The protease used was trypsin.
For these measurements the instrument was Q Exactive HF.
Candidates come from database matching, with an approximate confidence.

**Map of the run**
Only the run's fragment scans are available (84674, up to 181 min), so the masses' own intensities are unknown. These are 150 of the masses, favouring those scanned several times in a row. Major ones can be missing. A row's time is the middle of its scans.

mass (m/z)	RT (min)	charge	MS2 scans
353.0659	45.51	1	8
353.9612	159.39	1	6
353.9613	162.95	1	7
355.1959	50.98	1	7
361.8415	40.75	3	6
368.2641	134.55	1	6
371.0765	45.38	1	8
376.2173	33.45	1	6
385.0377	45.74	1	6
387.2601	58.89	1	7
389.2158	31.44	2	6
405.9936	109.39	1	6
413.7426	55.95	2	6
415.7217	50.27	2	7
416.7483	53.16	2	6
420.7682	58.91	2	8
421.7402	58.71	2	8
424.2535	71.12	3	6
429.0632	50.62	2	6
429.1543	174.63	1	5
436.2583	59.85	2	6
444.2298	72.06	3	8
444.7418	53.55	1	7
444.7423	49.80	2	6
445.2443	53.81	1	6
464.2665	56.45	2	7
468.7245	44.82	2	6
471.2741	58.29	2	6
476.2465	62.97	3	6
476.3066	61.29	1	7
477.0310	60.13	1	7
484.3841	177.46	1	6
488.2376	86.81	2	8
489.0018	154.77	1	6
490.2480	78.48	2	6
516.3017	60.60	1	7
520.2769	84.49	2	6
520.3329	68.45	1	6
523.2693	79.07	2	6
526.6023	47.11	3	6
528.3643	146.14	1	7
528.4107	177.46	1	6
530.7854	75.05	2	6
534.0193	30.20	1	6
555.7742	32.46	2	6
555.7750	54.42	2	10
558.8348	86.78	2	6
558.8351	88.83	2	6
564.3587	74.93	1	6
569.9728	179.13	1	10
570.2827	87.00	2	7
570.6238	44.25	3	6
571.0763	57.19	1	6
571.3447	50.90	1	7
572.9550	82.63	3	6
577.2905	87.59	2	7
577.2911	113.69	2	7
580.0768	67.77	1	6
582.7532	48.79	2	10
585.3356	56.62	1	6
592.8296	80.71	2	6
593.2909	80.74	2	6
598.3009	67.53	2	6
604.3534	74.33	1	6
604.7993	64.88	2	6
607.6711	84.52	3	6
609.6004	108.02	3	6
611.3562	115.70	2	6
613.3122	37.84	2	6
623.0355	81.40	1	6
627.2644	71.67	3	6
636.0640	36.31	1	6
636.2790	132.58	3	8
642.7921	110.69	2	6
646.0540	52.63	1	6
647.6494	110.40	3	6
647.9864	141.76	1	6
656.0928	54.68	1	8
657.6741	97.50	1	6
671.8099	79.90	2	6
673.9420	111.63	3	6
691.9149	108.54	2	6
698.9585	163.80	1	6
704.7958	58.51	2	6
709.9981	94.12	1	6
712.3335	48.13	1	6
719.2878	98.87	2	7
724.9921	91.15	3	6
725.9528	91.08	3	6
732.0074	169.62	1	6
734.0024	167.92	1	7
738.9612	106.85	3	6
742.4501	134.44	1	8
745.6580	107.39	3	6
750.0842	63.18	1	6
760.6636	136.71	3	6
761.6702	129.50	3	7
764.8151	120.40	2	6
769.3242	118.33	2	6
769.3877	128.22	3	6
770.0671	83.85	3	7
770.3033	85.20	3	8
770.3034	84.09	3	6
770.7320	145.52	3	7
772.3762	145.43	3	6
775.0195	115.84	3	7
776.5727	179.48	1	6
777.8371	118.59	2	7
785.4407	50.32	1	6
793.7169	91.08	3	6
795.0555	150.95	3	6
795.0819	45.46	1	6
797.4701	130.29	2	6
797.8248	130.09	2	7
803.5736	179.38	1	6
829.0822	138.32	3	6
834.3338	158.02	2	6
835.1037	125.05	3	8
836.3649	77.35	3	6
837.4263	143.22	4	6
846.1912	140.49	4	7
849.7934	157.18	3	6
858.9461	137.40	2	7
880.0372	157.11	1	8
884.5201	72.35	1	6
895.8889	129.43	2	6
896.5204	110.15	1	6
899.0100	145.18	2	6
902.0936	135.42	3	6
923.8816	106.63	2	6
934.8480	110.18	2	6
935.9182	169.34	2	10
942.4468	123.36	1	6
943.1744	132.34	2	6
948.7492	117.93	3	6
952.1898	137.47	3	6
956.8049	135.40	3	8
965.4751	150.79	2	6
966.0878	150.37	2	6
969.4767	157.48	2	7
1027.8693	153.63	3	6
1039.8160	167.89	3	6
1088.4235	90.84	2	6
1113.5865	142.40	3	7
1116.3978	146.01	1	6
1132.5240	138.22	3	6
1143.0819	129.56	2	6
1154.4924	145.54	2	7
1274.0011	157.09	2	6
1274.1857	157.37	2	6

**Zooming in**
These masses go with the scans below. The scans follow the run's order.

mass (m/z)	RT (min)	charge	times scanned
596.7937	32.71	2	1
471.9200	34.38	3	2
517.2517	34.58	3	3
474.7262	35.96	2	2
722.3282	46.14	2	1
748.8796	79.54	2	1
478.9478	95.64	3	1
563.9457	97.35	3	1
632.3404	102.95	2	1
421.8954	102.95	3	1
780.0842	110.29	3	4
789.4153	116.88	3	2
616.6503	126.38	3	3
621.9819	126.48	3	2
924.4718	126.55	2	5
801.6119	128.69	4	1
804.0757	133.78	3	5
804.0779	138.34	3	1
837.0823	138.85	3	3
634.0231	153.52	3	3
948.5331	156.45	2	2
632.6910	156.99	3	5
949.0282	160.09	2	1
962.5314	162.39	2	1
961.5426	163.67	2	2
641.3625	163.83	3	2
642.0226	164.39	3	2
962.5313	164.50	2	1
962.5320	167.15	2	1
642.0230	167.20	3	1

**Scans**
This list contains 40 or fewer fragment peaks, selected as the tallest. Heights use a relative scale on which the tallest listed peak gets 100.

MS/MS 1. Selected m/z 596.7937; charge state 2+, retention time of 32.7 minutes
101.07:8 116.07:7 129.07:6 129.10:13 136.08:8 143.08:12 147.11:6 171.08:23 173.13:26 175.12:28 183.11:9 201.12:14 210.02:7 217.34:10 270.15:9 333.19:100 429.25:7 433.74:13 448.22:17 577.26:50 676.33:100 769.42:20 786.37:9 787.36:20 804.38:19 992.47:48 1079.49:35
Rank 1: ISSTQVEDTGR [0.99]
Marked peaks: 676.33 y6; 333.19 y3; 577.26 y5; 992.47 y9; 1079.49 y10; 175.12 y1; 173.13 a2; 787.36 y7-NH3; 804.38 y7; 448.22 y4; 201.12 b2; 786.37 y7-H2O; 183.11 b2-H2O; 270.15 b3-H2O; 101.07 Imm-Q

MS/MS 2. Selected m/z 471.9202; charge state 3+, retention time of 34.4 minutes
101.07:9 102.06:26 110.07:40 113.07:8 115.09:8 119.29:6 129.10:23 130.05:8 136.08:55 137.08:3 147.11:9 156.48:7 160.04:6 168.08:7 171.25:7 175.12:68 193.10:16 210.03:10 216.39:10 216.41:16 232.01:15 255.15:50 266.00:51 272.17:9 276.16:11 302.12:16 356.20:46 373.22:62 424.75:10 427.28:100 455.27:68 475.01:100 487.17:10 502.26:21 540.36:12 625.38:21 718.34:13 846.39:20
Rank 1: RAQVLGASEEPTR [0.99]
Marked peaks: 427.28 a4; 455.27 b4; 175.12 y1; 373.22 y3; 356.20 b3; 102.06 Imm-E; 502.26 y4; 625.38 b6; 846.39 y8; 718.34 y6; 276.16 y2; 101.07 Imm-Q

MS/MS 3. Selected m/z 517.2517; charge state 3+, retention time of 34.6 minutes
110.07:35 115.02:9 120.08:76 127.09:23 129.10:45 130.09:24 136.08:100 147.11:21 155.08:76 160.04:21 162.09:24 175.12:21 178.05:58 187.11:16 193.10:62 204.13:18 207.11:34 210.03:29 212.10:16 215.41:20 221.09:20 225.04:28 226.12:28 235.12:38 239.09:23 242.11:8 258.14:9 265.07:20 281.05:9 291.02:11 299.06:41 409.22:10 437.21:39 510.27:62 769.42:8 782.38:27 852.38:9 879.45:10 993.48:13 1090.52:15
Rank 1: FSPGAPGGPGSQPHQ[Deamidated]K [0.85]
Marked peaks: 120.08 Imm-F; 510.27 y4; 129.10 y1-H2O; 437.21 PGAPGG internal; 110.07 Imm-H; 207.11 y3^2+; 226.12 PGA internal; 782.38 y7; 130.09 y1-NH3; 147.11 y1; 212.10 PGG internal; 1090.52 y11; 993.48 y10; 879.45 y8; 258.14 y2-H2O; 242.11 SPG internal

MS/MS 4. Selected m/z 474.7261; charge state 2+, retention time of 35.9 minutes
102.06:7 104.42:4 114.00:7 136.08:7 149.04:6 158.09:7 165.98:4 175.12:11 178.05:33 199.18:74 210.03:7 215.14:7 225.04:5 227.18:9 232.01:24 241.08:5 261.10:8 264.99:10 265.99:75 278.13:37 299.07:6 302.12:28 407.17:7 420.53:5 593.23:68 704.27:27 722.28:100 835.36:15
Rank 1: LLEGEECR [0.90]
Marked peaks: 722.28 y6; 199.18 a2; 593.23 y5; 278.13 y2; 704.27 y6-H2O; 835.36 y7; 175.12 y1; 227.18 b2; 261.10 y2-NH3; 158.09 y1-NH3; 407.17 y3; 102.06 Imm-E

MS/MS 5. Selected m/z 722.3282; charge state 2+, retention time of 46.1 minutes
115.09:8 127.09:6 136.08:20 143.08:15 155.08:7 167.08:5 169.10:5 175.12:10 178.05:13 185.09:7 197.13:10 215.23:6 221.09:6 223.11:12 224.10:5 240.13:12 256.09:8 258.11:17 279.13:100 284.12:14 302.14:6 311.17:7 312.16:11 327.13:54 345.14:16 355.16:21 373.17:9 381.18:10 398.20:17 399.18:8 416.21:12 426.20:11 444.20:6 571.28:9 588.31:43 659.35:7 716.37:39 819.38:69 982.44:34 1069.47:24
Rank 1: YGGPSYCGAPTSQR [0.90]
Marked peaks: 819.38 y8; 588.31 y5; 716.37 y7; 982.44 y9; 1069.47 y10; 136.08 Imm-Y; 175.12 y1; 571.28 y5-NH3; 659.35 y6; 221.09 b2

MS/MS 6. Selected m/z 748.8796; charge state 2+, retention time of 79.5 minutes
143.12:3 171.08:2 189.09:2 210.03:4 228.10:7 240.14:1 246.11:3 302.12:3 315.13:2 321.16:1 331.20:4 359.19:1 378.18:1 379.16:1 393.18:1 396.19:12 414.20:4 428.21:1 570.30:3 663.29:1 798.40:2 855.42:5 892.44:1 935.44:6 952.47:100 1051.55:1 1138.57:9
Rank 1: STGISVPGPMGPSGPR [0.99]
Marked peaks: 952.47 y10; 1138.57 y12; 228.10 b3-H2O; 935.44 y10-NH3; 855.42 y9; 331.20 a4; 246.11 b3; 570.30 y6; 171.08 b2-H2O; 189.09 b2; 798.40 y8; 1051.55 y11; 428.21 y9^2+; 359.19 b4

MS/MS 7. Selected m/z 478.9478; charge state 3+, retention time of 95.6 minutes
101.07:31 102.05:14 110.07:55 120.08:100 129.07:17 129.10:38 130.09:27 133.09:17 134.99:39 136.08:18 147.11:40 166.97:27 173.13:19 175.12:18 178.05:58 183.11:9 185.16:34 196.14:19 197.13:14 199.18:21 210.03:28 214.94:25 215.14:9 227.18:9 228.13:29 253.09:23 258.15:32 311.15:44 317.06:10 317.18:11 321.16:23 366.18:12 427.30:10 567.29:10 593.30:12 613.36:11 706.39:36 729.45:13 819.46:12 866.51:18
Rank 1: GAVILDHVQIIEK [0.45]; or GAVILDHVQLIEK [0.45]
Marked peaks (top candidate): 110.07 Imm-H; 147.11 y1; 129.10 y1-H2O; 706.39 b7; 258.15 y2-H2O; 101.07 a2; 228.13 b3; 130.09 y1-NH3; 866.51 y7; 129.07 b2; 102.05 Imm-E; 729.45 y6; 366.18 LDH internal; 613.36 y5-NH3

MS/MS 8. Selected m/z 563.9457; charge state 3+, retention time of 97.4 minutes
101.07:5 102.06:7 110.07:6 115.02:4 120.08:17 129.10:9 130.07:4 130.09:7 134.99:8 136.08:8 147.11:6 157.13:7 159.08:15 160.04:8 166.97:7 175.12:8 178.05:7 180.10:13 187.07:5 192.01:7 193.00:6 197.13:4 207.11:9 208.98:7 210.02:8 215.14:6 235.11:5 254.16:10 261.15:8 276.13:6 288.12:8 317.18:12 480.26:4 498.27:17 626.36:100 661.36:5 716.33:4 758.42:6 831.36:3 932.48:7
Rank 1: TGELSFQWDPRPEK [0.90]
Marked peaks: 626.36 y5; 120.08 Imm-F; 159.08 b2; 129.10 y1-H2O; 288.12 b3; 102.06 Imm-E; 130.09 y1-NH3; 147.11 y1; 101.07 Imm-Q; 480.26 PRPE internal

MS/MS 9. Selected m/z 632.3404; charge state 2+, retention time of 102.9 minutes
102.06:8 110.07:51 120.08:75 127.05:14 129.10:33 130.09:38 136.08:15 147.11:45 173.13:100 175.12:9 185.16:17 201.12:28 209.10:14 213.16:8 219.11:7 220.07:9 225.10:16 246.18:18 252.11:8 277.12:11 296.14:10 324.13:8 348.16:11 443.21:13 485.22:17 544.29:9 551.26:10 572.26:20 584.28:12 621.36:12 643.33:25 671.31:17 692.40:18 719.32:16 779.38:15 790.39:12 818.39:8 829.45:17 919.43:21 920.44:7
Rank 1: SLFSHAFEVVK [0.99]
Marked peaks: 173.13 a2; 120.08 Imm-F; 110.07 Imm-H; 147.11 y1; 130.09 y1-NH3; 129.10 y1-H2O; 201.12 b2; 643.33 b6; 919.43 b8; 246.18 y2; 692.40 y6; 485.22 HAFE internal; 829.45 y7; 225.10 SH internal; 209.10 HA internal; 443.21 FSHA internal; 621.36 y5; 790.39 b7; 277.12 FE internal; 348.16 AFE internal; 296.14 SHA internal; 102.06 Imm-E; 219.11 AF internal

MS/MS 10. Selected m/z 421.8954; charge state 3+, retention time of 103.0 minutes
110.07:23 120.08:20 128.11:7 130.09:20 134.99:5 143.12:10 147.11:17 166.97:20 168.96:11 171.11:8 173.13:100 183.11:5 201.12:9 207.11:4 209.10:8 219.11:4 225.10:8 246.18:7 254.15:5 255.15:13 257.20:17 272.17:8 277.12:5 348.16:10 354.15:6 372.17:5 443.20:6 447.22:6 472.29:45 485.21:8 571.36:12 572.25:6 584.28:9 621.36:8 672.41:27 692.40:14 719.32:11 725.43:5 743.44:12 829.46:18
The same neutral mass as scan 9, in a different charge state and at about the same time. Recurring here: scan 9's b2, y1, y2, y5, y6 and y7.
Rank 1: SLFSHAFEVVK [0.99]
Marked peaks: 173.13 y3^2+; 110.07 Imm-H; 120.08 Imm-F; 130.09 y1-NH3; 829.46 y7; 147.11 y1; 692.40 y6; 348.16 AFE internal; 201.12 b2; 225.10 SH internal; 621.36 y5; 485.21 HAFE internal; 209.10 HA internal; 246.18 y2; 443.20 FSHA internal; 447.22 AFEV internal; 354.15 FSH-H2O internal; 372.17 FSH internal; 277.12 FE internal; 183.11 b2-H2O; 219.11 AF internal

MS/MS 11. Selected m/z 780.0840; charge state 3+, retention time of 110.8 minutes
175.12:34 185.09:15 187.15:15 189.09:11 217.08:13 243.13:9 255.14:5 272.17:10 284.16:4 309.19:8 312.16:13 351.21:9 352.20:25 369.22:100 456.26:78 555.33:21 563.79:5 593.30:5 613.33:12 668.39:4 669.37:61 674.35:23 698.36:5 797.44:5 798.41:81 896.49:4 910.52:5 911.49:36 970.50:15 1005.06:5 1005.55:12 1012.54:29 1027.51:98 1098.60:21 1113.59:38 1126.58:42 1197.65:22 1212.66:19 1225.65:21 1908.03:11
Rank 1: DTLTSRPAQGVVTTLENVSPPR [0.99]
Marked peaks: 369.22 y3; 1027.51 b10; 798.41 y7; 456.26 y4; 669.37 y6; 1126.58 b11; 1113.59 y10; 911.49 y8; 175.12 y1; 1012.54 y9; 352.20 y3-NH3; 674.35 b6; 555.33 y5; 1225.65 b12; 1212.66 y11; 970.50 b9; 185.09 SP internal; 217.08 b2; 312.16 b3-H2O; 613.33 b12^2+; 189.09 a2; 1908.03 y18; 272.17 y2; 351.21 y3-H2O; 243.13 LE internal; 563.79 b11^2+; 1005.06 y19^2+; 255.14 y2-NH3; 284.16 VSP internal

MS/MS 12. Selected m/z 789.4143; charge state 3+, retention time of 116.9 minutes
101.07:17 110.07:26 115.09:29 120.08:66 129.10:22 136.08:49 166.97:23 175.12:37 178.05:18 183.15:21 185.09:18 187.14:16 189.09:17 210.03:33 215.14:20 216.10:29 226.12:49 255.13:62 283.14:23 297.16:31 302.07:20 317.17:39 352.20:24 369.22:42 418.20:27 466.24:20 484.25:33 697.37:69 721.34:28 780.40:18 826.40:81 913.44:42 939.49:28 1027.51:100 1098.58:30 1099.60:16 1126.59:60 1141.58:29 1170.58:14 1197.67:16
Rank 1: DTLTSRPAQGVVTTLENVS[Formyl]PPR [0.40]
Marked peaks: 1027.51 b10; 826.40 y7; 697.37 y6; 1126.59 b11; 369.22 y3; 175.12 y1; 484.25 y4; 297.16 PAQ internal; 1098.58 a11; 1141.58 y10; 939.49 y8; 352.20 y3-NH3; 215.14 TL internal; 466.24 y4-H2O; 101.07 Imm-Q; 189.09 a2; 187.14 TL-CO internal

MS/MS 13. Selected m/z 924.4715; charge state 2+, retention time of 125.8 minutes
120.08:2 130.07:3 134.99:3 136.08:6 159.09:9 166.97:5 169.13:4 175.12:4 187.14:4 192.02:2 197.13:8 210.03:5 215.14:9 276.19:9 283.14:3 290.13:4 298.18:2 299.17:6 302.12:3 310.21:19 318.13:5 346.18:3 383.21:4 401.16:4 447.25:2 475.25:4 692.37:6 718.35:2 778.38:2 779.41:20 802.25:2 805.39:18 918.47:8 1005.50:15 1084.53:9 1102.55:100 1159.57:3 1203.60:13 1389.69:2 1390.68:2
Rank 1: ITIMWTPPESPVTGYR [0.99]
Marked peaks: 1102.55 y10; 779.41 y7; 310.21 b3-H2O; 1005.50 y9; 1203.60 y11; 159.09 Imm-W; 1084.53 y10-H2O; 215.14 b2; 197.13 b2-H2O; 136.08 Imm-Y; 692.37 y6; 318.13 MW internal; 175.12 y1; 187.14 a2; 290.13 MW-CO internal; 346.18 TIM internal; 1389.69 y12; 298.18 PVT internal

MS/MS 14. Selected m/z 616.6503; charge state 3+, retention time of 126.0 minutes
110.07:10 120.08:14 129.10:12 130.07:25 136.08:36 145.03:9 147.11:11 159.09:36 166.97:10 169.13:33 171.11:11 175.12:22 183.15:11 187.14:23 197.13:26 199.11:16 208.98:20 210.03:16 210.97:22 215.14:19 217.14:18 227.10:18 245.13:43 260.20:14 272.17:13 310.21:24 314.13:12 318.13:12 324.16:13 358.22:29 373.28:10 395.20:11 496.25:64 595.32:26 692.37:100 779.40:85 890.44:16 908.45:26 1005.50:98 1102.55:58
The same neutral mass as scan 13, in a different charge state and at about the same time. Shared peaks include scan 13's b2, y1, y6, y7, y9 and y10.
Rank 1: ITIMWTPPESPVTGYR [0.99]
Marked peaks: 692.37 y6; 1005.50 y9; 779.40 y7; 496.25 y4; 1102.55 y10; 245.13 IM internal; 159.09 Imm-W; 136.08 Imm-Y; 595.32 y5; 908.45 y8; 197.13 b2-H2O; 310.21 b3-H2O; 187.14 a2; 175.12 y1; 215.14 b2; 217.14 IM-CO internal; 227.10 PE internal; 890.44 y8-H2O; 199.11 TP internal; 324.16 PPE internal; 318.13 MW internal; 314.13 PES internal; 171.11 TP-CO internal; 395.20 y3

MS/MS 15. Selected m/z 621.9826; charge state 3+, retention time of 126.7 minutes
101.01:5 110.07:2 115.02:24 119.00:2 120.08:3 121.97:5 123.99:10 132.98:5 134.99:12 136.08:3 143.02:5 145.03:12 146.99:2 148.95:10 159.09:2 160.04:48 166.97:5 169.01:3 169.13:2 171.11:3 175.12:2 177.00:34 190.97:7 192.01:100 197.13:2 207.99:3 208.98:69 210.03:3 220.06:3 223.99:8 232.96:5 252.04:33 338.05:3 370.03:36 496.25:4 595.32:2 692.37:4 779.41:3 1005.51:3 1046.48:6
Relative to scan 14, the neutral mass is about 16.00 Da heavier. The peaks in common include that scan's y1, y4, y5, y6, y7 and y9.
Rank 1: ITIM[Oxidation]WTPPESPVTGYR [0.90]
Marked peaks: 692.37 y6; 496.25 y4; 1005.51 y9; 136.08 Imm-Y; 779.41 y7; 159.09 Imm-W; 175.12 y1; 595.32 y5; 197.13 b2-H2O

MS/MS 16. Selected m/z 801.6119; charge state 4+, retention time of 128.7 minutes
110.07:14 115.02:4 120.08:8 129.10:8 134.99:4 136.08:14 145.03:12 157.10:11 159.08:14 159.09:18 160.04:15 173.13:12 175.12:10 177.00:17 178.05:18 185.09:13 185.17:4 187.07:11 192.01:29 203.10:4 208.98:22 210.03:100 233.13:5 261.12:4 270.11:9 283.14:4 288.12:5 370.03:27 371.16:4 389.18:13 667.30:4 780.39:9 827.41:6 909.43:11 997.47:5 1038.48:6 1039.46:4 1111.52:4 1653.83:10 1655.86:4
Rank 1: DATTTETMMTQAMHPLYNKEELTEFDR [0.90]
Marked peaks: 159.08 a2; 136.08 Imm-Y; 110.07 Imm-H; 187.07 b2; 909.43 y7; 1653.83 y13; 175.12 y1; 780.39 y6; 270.11 b3-H2O; 120.08 Imm-F; 1038.48 y8; 827.41 y13^2+; 288.12 b3; 667.30 y5; 371.16 b4-H2O; 1111.52 y18^2+

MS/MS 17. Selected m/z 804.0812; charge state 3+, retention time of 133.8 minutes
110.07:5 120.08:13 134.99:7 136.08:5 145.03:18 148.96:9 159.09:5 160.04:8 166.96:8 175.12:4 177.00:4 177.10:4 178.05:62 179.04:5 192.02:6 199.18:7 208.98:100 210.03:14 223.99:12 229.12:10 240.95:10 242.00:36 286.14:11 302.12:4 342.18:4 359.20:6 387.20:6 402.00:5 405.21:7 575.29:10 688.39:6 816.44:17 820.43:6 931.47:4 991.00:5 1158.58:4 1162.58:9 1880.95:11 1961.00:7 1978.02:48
Rank 1: LDGFPPGRPSLDNLDQICLPSR [0.90]
Marked peaks: 1978.02 y18; 816.44 y7; 120.08 Imm-F; 1880.95 y17; 286.14 b3; 229.12 b2; 575.29 y5; 1961.00 y18-NH3; 688.39 y6; 359.20 y3; 931.47 y8; 175.12 y1; 342.18 y3-NH3; 1158.58 y10

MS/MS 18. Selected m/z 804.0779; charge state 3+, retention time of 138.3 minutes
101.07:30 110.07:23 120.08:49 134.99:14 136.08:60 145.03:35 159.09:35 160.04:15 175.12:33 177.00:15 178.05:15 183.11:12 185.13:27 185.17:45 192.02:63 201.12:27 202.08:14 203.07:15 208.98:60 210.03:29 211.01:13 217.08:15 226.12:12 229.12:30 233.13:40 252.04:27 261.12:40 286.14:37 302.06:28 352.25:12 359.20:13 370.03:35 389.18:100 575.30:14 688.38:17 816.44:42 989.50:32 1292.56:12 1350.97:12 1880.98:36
Same precursor as scan 17, but 5 min later. The peaks in common include that scan's b2, b3, y1, y3, y5, y6, y7 and y17.
Rank 1: LDGFPPGRPSLDNLDQICLPSR [0.90]
Marked peaks: 120.08 Imm-F; 816.44 y7; 286.14 b3; 1880.98 y17; 175.12 y1; 989.50 y18^2+; 101.07 Imm-Q; 229.12 b2; 201.12 a2; 688.38 y6; 575.30 y5; 359.20 y3

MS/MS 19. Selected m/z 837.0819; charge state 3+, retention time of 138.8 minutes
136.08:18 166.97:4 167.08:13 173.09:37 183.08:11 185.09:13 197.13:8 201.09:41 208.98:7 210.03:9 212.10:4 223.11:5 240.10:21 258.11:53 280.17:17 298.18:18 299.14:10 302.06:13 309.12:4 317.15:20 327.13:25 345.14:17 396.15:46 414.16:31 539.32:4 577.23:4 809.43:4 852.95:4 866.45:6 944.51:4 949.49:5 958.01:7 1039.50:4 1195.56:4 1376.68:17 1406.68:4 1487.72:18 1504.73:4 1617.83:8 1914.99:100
Rank 1: no confident match

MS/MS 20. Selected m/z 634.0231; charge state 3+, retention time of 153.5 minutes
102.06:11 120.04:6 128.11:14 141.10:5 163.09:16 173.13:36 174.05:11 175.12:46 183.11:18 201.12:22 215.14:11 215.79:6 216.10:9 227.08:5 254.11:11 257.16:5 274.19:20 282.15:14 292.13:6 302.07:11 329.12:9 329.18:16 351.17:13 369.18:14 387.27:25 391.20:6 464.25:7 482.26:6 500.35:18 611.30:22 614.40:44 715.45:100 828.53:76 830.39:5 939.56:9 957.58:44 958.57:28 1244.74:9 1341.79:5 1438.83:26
Rank 1: VTW[Trp->Kynurenin]APPSSIELTNLLVR [0.90]
Marked peaks: 715.45 y6; 828.53 y7; 175.12 y1; 614.40 y5; 957.58 y8; 173.13 a2; 1438.83 y13; 387.27 y3; 201.12 b2; 611.30 PPSSIE internal; 274.19 y2; 183.11 b2-H2O; 500.35 y4; 329.18 LTN internal; 282.15 PPS internal; 369.18 PPSS internal; 215.14 LT internal; 102.06 Imm-E; 216.10 TN internal; 939.56 y8-H2O; 1244.74 y11; 482.26 PPSSI internal; 391.20 b3; 292.13 TW[Trp->Kynurenin] internal; 1341.79 y12; 257.16 y2-NH3; 830.39 b8

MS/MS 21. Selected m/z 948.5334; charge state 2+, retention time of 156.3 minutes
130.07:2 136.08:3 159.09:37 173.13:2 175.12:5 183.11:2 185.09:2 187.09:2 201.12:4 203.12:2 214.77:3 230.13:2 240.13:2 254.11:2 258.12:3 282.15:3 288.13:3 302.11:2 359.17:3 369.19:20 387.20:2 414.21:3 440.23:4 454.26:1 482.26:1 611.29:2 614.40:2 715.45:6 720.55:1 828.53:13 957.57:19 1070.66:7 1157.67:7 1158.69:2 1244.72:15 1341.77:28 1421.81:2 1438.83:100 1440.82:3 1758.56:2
Relative to scan 20, the neutral mass is about 4.00 Da lighter. Recurring here: scan 20's y1, y5, y6, y7, y8, y11, y12 and y13. Shifted by that mass: that scan's b3 to 387.20.
Rank 1: VTWAPPSSIELTNLLVR [0.99]
Marked peaks: 1438.83 y13; 159.09 Imm-W; 1341.77 y12; 369.19 b3-H2O; 957.57 y8; 1244.72 y11; 828.53 y7; 1070.66 y9; 715.45 y6; 175.12 y1; 201.12 b2; 440.23 b4-H2O; 258.12 WA internal; 282.15 PPS internal; 359.17 TWA internal; 288.13 TW internal; 614.40 y5; 185.09 PS internal; 173.13 a2; 183.11 b2-H2O; 387.20 b3; 230.13 WA-CO internal; 1421.81 y13-NH3; 482.26 PPSSI internal

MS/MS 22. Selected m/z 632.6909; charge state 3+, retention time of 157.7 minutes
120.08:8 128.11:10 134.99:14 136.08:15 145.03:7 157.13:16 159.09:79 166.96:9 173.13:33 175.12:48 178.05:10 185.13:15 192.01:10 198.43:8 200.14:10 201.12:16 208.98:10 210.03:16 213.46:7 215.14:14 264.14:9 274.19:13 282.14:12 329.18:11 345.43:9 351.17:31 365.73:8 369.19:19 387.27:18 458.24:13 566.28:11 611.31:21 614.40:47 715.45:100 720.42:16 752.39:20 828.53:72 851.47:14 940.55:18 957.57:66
The same neutral mass as scan 21, at another charge. Shared peaks include that scan's b2, y1, y5, y6, y7 and y8.
Rank 1: VTWAPPSSIELTNLLVR [0.99]
Marked peaks: 715.45 y6; 159.09 Imm-W; 828.53 y7; 957.57 y8; 175.12 y1; 614.40 y5; 173.13 a2; 611.31 PPSSIE internal; 369.19 b3-H2O; 940.55 y8-NH3; 387.27 y3; 201.12 b2; 215.14 LT internal; 458.24 b4; 274.19 y2; 282.14 PPS internal; 329.18 LTN internal

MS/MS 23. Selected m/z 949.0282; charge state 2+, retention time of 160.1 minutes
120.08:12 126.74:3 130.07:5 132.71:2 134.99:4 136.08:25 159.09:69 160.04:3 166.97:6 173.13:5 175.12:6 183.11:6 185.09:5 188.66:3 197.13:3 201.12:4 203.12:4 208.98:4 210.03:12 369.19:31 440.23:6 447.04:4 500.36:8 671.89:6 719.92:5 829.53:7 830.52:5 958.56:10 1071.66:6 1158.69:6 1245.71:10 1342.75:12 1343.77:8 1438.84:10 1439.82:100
Against scan 21, this peptide measures about 0.99 Da heavier. The peaks in common include scan 21's b2 and y1. Moved by the same mass: scan 21's y7 to 829.53, y8 to 958.56, y9 to 1071.66, y11 to 1245.71, y12 to 1342.75.
Rank 1: VTWAPPSSIELTN[Deamidated]LLVR [0.95]
Marked peaks: 1439.82 y13; 159.09 Imm-W; 369.19 b3-H2O; 1342.75 y12; 958.56 y8; 1245.71 y11; 500.36 y4; 829.53 y7; 1158.69 y10; 183.11 b2-H2O; 175.12 y1; 1071.66 y9; 440.23 b4-H2O; 671.89 y12^2+; 173.13 a2; 185.09 PS internal; 201.12 b2

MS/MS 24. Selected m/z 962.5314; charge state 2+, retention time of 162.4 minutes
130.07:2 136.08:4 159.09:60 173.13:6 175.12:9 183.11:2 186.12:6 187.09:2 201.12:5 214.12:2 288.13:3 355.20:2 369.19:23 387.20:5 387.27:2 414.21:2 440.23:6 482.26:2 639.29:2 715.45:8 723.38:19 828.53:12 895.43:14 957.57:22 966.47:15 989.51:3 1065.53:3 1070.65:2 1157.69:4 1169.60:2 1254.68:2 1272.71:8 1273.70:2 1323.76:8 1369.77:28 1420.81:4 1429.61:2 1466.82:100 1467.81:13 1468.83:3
Relative to scan 21, this peptide measures about 28.00 Da heavier. The peaks in common include scan 21's b2, b3, y1, y6, y7, y8 and y9. Moved by the same mass: scan 21's y11 to 1272.71, y12 to 1369.77, y13 to 1466.82.
Rank 1: VTWAPPS[Formyl]SIELTNLLVR [0.85]
Marked peaks: 1466.82 y13; 159.09 Imm-W; 1369.77 y12; 369.19 b3-H2O; 957.57 y8; 828.53 y7; 175.12 y1; 715.45 y6; 1272.71 y11; 173.13 a2; 440.23 b4-H2O; 201.12 b2; 387.20 b3; 1157.69 y10; 288.13 TW internal; 1070.65 y9; 183.11 b2-H2O; 387.27 y3

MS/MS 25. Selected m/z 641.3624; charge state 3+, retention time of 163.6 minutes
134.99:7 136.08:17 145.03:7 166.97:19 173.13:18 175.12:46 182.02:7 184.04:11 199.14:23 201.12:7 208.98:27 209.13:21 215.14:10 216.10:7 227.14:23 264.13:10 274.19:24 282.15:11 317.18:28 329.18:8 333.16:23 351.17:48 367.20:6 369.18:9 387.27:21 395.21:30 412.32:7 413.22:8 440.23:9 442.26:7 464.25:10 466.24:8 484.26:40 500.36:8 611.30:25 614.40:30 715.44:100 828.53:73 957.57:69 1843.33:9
Against scan 21, this peptide measures about 26.01 Da heavier. The peaks in common include scan 21's y1, y5, y6, y7 and y8. Shifted by that mass: that scan's b2 to 227.14, b3 to 413.22.
Rank 1: [Delta:H(2)C(2)]-VTWAPPSSIELTNLLVR [0.85]
Marked peaks: 715.44 y6; 828.53 y7; 957.57 y8; 175.12 y1; 484.26 b4; 614.40 y5; 395.21 b3-H2O; 611.30 PPSSIE internal; 274.19 y2; 199.14 a2; 227.14 b2; 209.13 b2-H2O; 387.27 y3; 173.13 SI-CO internal; 282.15 PPS internal; 264.13 PPS-H2O internal; 215.14 LT internal; 369.18 PPSS internal; 466.24 b4-H2O; 500.36 y4; 413.22 b3; 329.18 LTN internal; 216.10 TN internal; 201.12 SI internal; 442.26 LTNL internal

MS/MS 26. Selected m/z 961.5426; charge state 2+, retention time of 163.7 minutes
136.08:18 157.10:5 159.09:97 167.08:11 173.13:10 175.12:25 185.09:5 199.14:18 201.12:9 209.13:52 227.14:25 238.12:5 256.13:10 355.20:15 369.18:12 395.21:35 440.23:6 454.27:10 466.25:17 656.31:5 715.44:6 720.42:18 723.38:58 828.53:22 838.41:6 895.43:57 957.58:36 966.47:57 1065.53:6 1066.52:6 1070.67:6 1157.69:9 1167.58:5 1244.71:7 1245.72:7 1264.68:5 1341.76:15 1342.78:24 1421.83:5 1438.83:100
Same neutral mass as scan 25, in a different charge state and at about the same time. The peaks in common include scan 25's b2, y1, y6, y7 and y8.
Rank 1: [Delta:H(2)C(2)]-VTWAPPSSIELTNLLVR [0.75]
Marked peaks: 1438.83 y13; 159.09 Imm-W; 209.13 b2-H2O; 957.58 y8; 395.21 b3-H2O; 227.14 b2; 175.12 y1; 1342.78 y12 isotope; 828.53 y7; 199.14 a2; 466.25 b4-H2O; 1341.76 y12; 369.18 PPSS internal; 167.08 PS-H2O internal; 173.13 SI-CO internal; 1157.69 y10; 201.12 SI internal; 1244.71 y11; 715.44 y6; 1070.67 y9; 185.09 PS internal; 157.10 PS-CO internal

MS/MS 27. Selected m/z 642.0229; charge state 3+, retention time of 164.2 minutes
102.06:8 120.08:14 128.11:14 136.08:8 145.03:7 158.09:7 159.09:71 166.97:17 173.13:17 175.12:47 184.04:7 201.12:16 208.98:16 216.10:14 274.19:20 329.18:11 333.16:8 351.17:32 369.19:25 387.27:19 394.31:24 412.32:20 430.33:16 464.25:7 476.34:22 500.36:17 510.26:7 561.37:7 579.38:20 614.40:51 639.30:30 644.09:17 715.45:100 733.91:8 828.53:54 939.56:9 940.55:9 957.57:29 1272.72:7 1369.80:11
Rank 1: VTWAPPSS[Formyl]IELTNLLVR [0.45]; or VTWAPPS[Formyl]SIELTNLLVR [0.45]
Marked peaks (top candidate): 715.45 y6; 159.09 Imm-W; 828.53 y7; 614.40 y5; 175.12 y1; 639.30 PPSS[Formyl]IE internal; 957.57 y8; 369.19 b3-H2O; 274.19 y2; 387.27 y3; 500.36 y4; 173.13 a2; 201.12 b2; 216.10 TN internal; 329.18 LTN internal; 939.56 y8-H2O; 940.55 y8-NH3; 733.91 y13^2+; 102.06 Imm-E; 510.26 PPSS[Formyl]I internal; 1272.72 y11; 158.09 y1-NH3

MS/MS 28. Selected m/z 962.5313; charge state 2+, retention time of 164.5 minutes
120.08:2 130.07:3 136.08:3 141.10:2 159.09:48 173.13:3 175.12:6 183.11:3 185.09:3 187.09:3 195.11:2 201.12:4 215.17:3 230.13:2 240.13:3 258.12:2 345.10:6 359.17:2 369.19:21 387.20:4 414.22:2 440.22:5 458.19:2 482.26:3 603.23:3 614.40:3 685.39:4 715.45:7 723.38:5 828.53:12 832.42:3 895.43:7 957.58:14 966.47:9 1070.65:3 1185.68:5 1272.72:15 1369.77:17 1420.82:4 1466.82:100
The same precursor as scan 24, but 2 min later. A modification may sit on another residue here, which would move the fragments between the two sites. Recurring here: that scan's y1, y6, y7, y8, y9, y11, y12 and y13.
Rank 1: VTWAPPSS[Formyl]IELTNLLVR [0.90]
Marked peaks: 1466.82 y13; 159.09 Imm-W; 369.19 b3-H2O; 1369.77 y12; 1272.72 y11; 957.58 y8; 828.53 y7; 715.45 y6; 175.12 y1; 1185.68 y10; 201.12 b2; 685.39 y12^2+; 387.20 b3; 1070.65 y9; 183.11 b2-H2O; 614.40 y5; 173.13 a2; 185.09 PS internal; 230.13 WA-CO internal; 359.17 TWA internal; 258.12 WA internal; 195.11 PP internal

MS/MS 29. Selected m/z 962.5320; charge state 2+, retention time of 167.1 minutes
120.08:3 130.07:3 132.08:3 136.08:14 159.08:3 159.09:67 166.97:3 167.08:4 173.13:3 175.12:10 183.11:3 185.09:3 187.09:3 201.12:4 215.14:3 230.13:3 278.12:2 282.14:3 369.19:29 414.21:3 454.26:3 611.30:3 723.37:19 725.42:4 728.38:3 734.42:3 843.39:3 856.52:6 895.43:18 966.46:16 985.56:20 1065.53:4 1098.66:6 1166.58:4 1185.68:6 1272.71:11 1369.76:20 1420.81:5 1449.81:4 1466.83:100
The same precursor as scan 24, but 5 min later. A modification may sit on another residue here, which would move the fragments between the two sites. Shared peaks include scan 24's b2, y1, y11, y12 and y13.
Rank 1: VTWAPPSSIELT[Formyl]NLLVR [0.80]
Marked peaks: 1466.83 y13; 159.09 Imm-W; 369.19 b3-H2O; 985.56 y8; 1369.76 y12; 1272.71 y11; 175.12 y1; 1098.66 y9; 856.52 y7; 1185.68 y10; 201.12 b2; 167.08 PS-H2O internal; 183.11 b2-H2O; 185.09 PS internal; 173.13 a2; 611.30 PPSSIE internal; 282.14 PPS internal

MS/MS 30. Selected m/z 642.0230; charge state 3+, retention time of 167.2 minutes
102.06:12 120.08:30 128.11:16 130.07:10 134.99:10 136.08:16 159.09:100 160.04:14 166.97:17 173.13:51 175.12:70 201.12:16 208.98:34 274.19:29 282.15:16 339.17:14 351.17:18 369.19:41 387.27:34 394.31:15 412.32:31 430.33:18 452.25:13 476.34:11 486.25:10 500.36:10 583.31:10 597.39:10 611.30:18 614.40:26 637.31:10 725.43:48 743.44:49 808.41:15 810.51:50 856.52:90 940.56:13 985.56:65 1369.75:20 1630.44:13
The same neutral mass as scan 28, at another charge, but 3 min later. A modification may sit on another residue here, which would move the fragments between the two sites. The peaks in common include that scan's b2, y1 and y5.
Rank 1: VTWAPPSSIELT[Formyl]NLLVR [0.90]
Marked peaks: 159.09 Imm-W; 856.52 y7; 175.12 y1; 985.56 y8; 173.13 a2; 743.44 y6; 725.43 y6-H2O; 369.19 b3-H2O; 387.27 y3; 274.19 y2; 614.40 y5; 611.30 PPSSIE internal; 201.12 b2; 282.15 PPS internal; 808.41 b8-H2O; 102.06 Imm-E; 500.36 y4

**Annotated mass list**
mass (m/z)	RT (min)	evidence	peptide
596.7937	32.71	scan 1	ISSTQVEDTGR
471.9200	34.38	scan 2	RAQVLGASEEPTR
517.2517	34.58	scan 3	FSPGAPGGPGSQPHQ[Deamidated]K
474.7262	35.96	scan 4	LLEGEECR
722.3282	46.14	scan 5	YGGPSYCGAPTSQR
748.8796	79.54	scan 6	STGISVPGPMGPSGPR
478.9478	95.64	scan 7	GAVILDHVQIIEK (I or L uncertain)
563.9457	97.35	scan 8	TGELSFQWDPRPEK
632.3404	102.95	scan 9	SLFSHAFEVVK
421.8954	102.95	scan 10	SLFSHAFEVVK
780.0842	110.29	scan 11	DTLTSRPAQGVVTTLENVSPPR
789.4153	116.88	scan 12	DTLTSRPAQGVVTTLENVS[Formyl]PPR (only a guess)
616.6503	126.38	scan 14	ITIMWTPPESPVTGYR
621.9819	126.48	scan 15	ITIM[Oxidation]WTPPESPVTGYR
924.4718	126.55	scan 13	ITIMWTPPESPVTGYR
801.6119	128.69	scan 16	DATTTETMMTQAMHPLYNKEELTEFDR
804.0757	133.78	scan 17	LDGFPPGRPSLDNLDQICLPSR
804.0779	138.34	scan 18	LDGFPPGRPSLDNLDQICLPSR
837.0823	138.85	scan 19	not assigned
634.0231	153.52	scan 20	VTW[Trp->Kynurenin]APPSSIELTNLLVR
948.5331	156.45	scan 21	VTWAPPSSIELTNLLVR
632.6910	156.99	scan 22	VTWAPPSSIELTNLLVR
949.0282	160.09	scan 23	VTWAPPSSIELTN[Deamidated]LLVR
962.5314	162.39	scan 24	VTWAPPS[Formyl]SIELTNLLVR
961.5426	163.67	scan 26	[Delta:H(2)C(2)]-VTWAPPSSIELTNLLVR (uncertain)
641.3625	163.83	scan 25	[Delta:H(2)C(2)]-VTWAPPSSIELTNLLVR
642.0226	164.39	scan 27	VTWAPPSS[Formyl]IELTNLLVR (site uncertain)
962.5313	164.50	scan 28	VTWAPPSS[Formyl]IELTNLLVR
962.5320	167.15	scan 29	VTWAPPSSIELT[Formyl]NLLVR (uncertain)
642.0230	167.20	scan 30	VTWAPPSSIELT[Formyl]NLLVR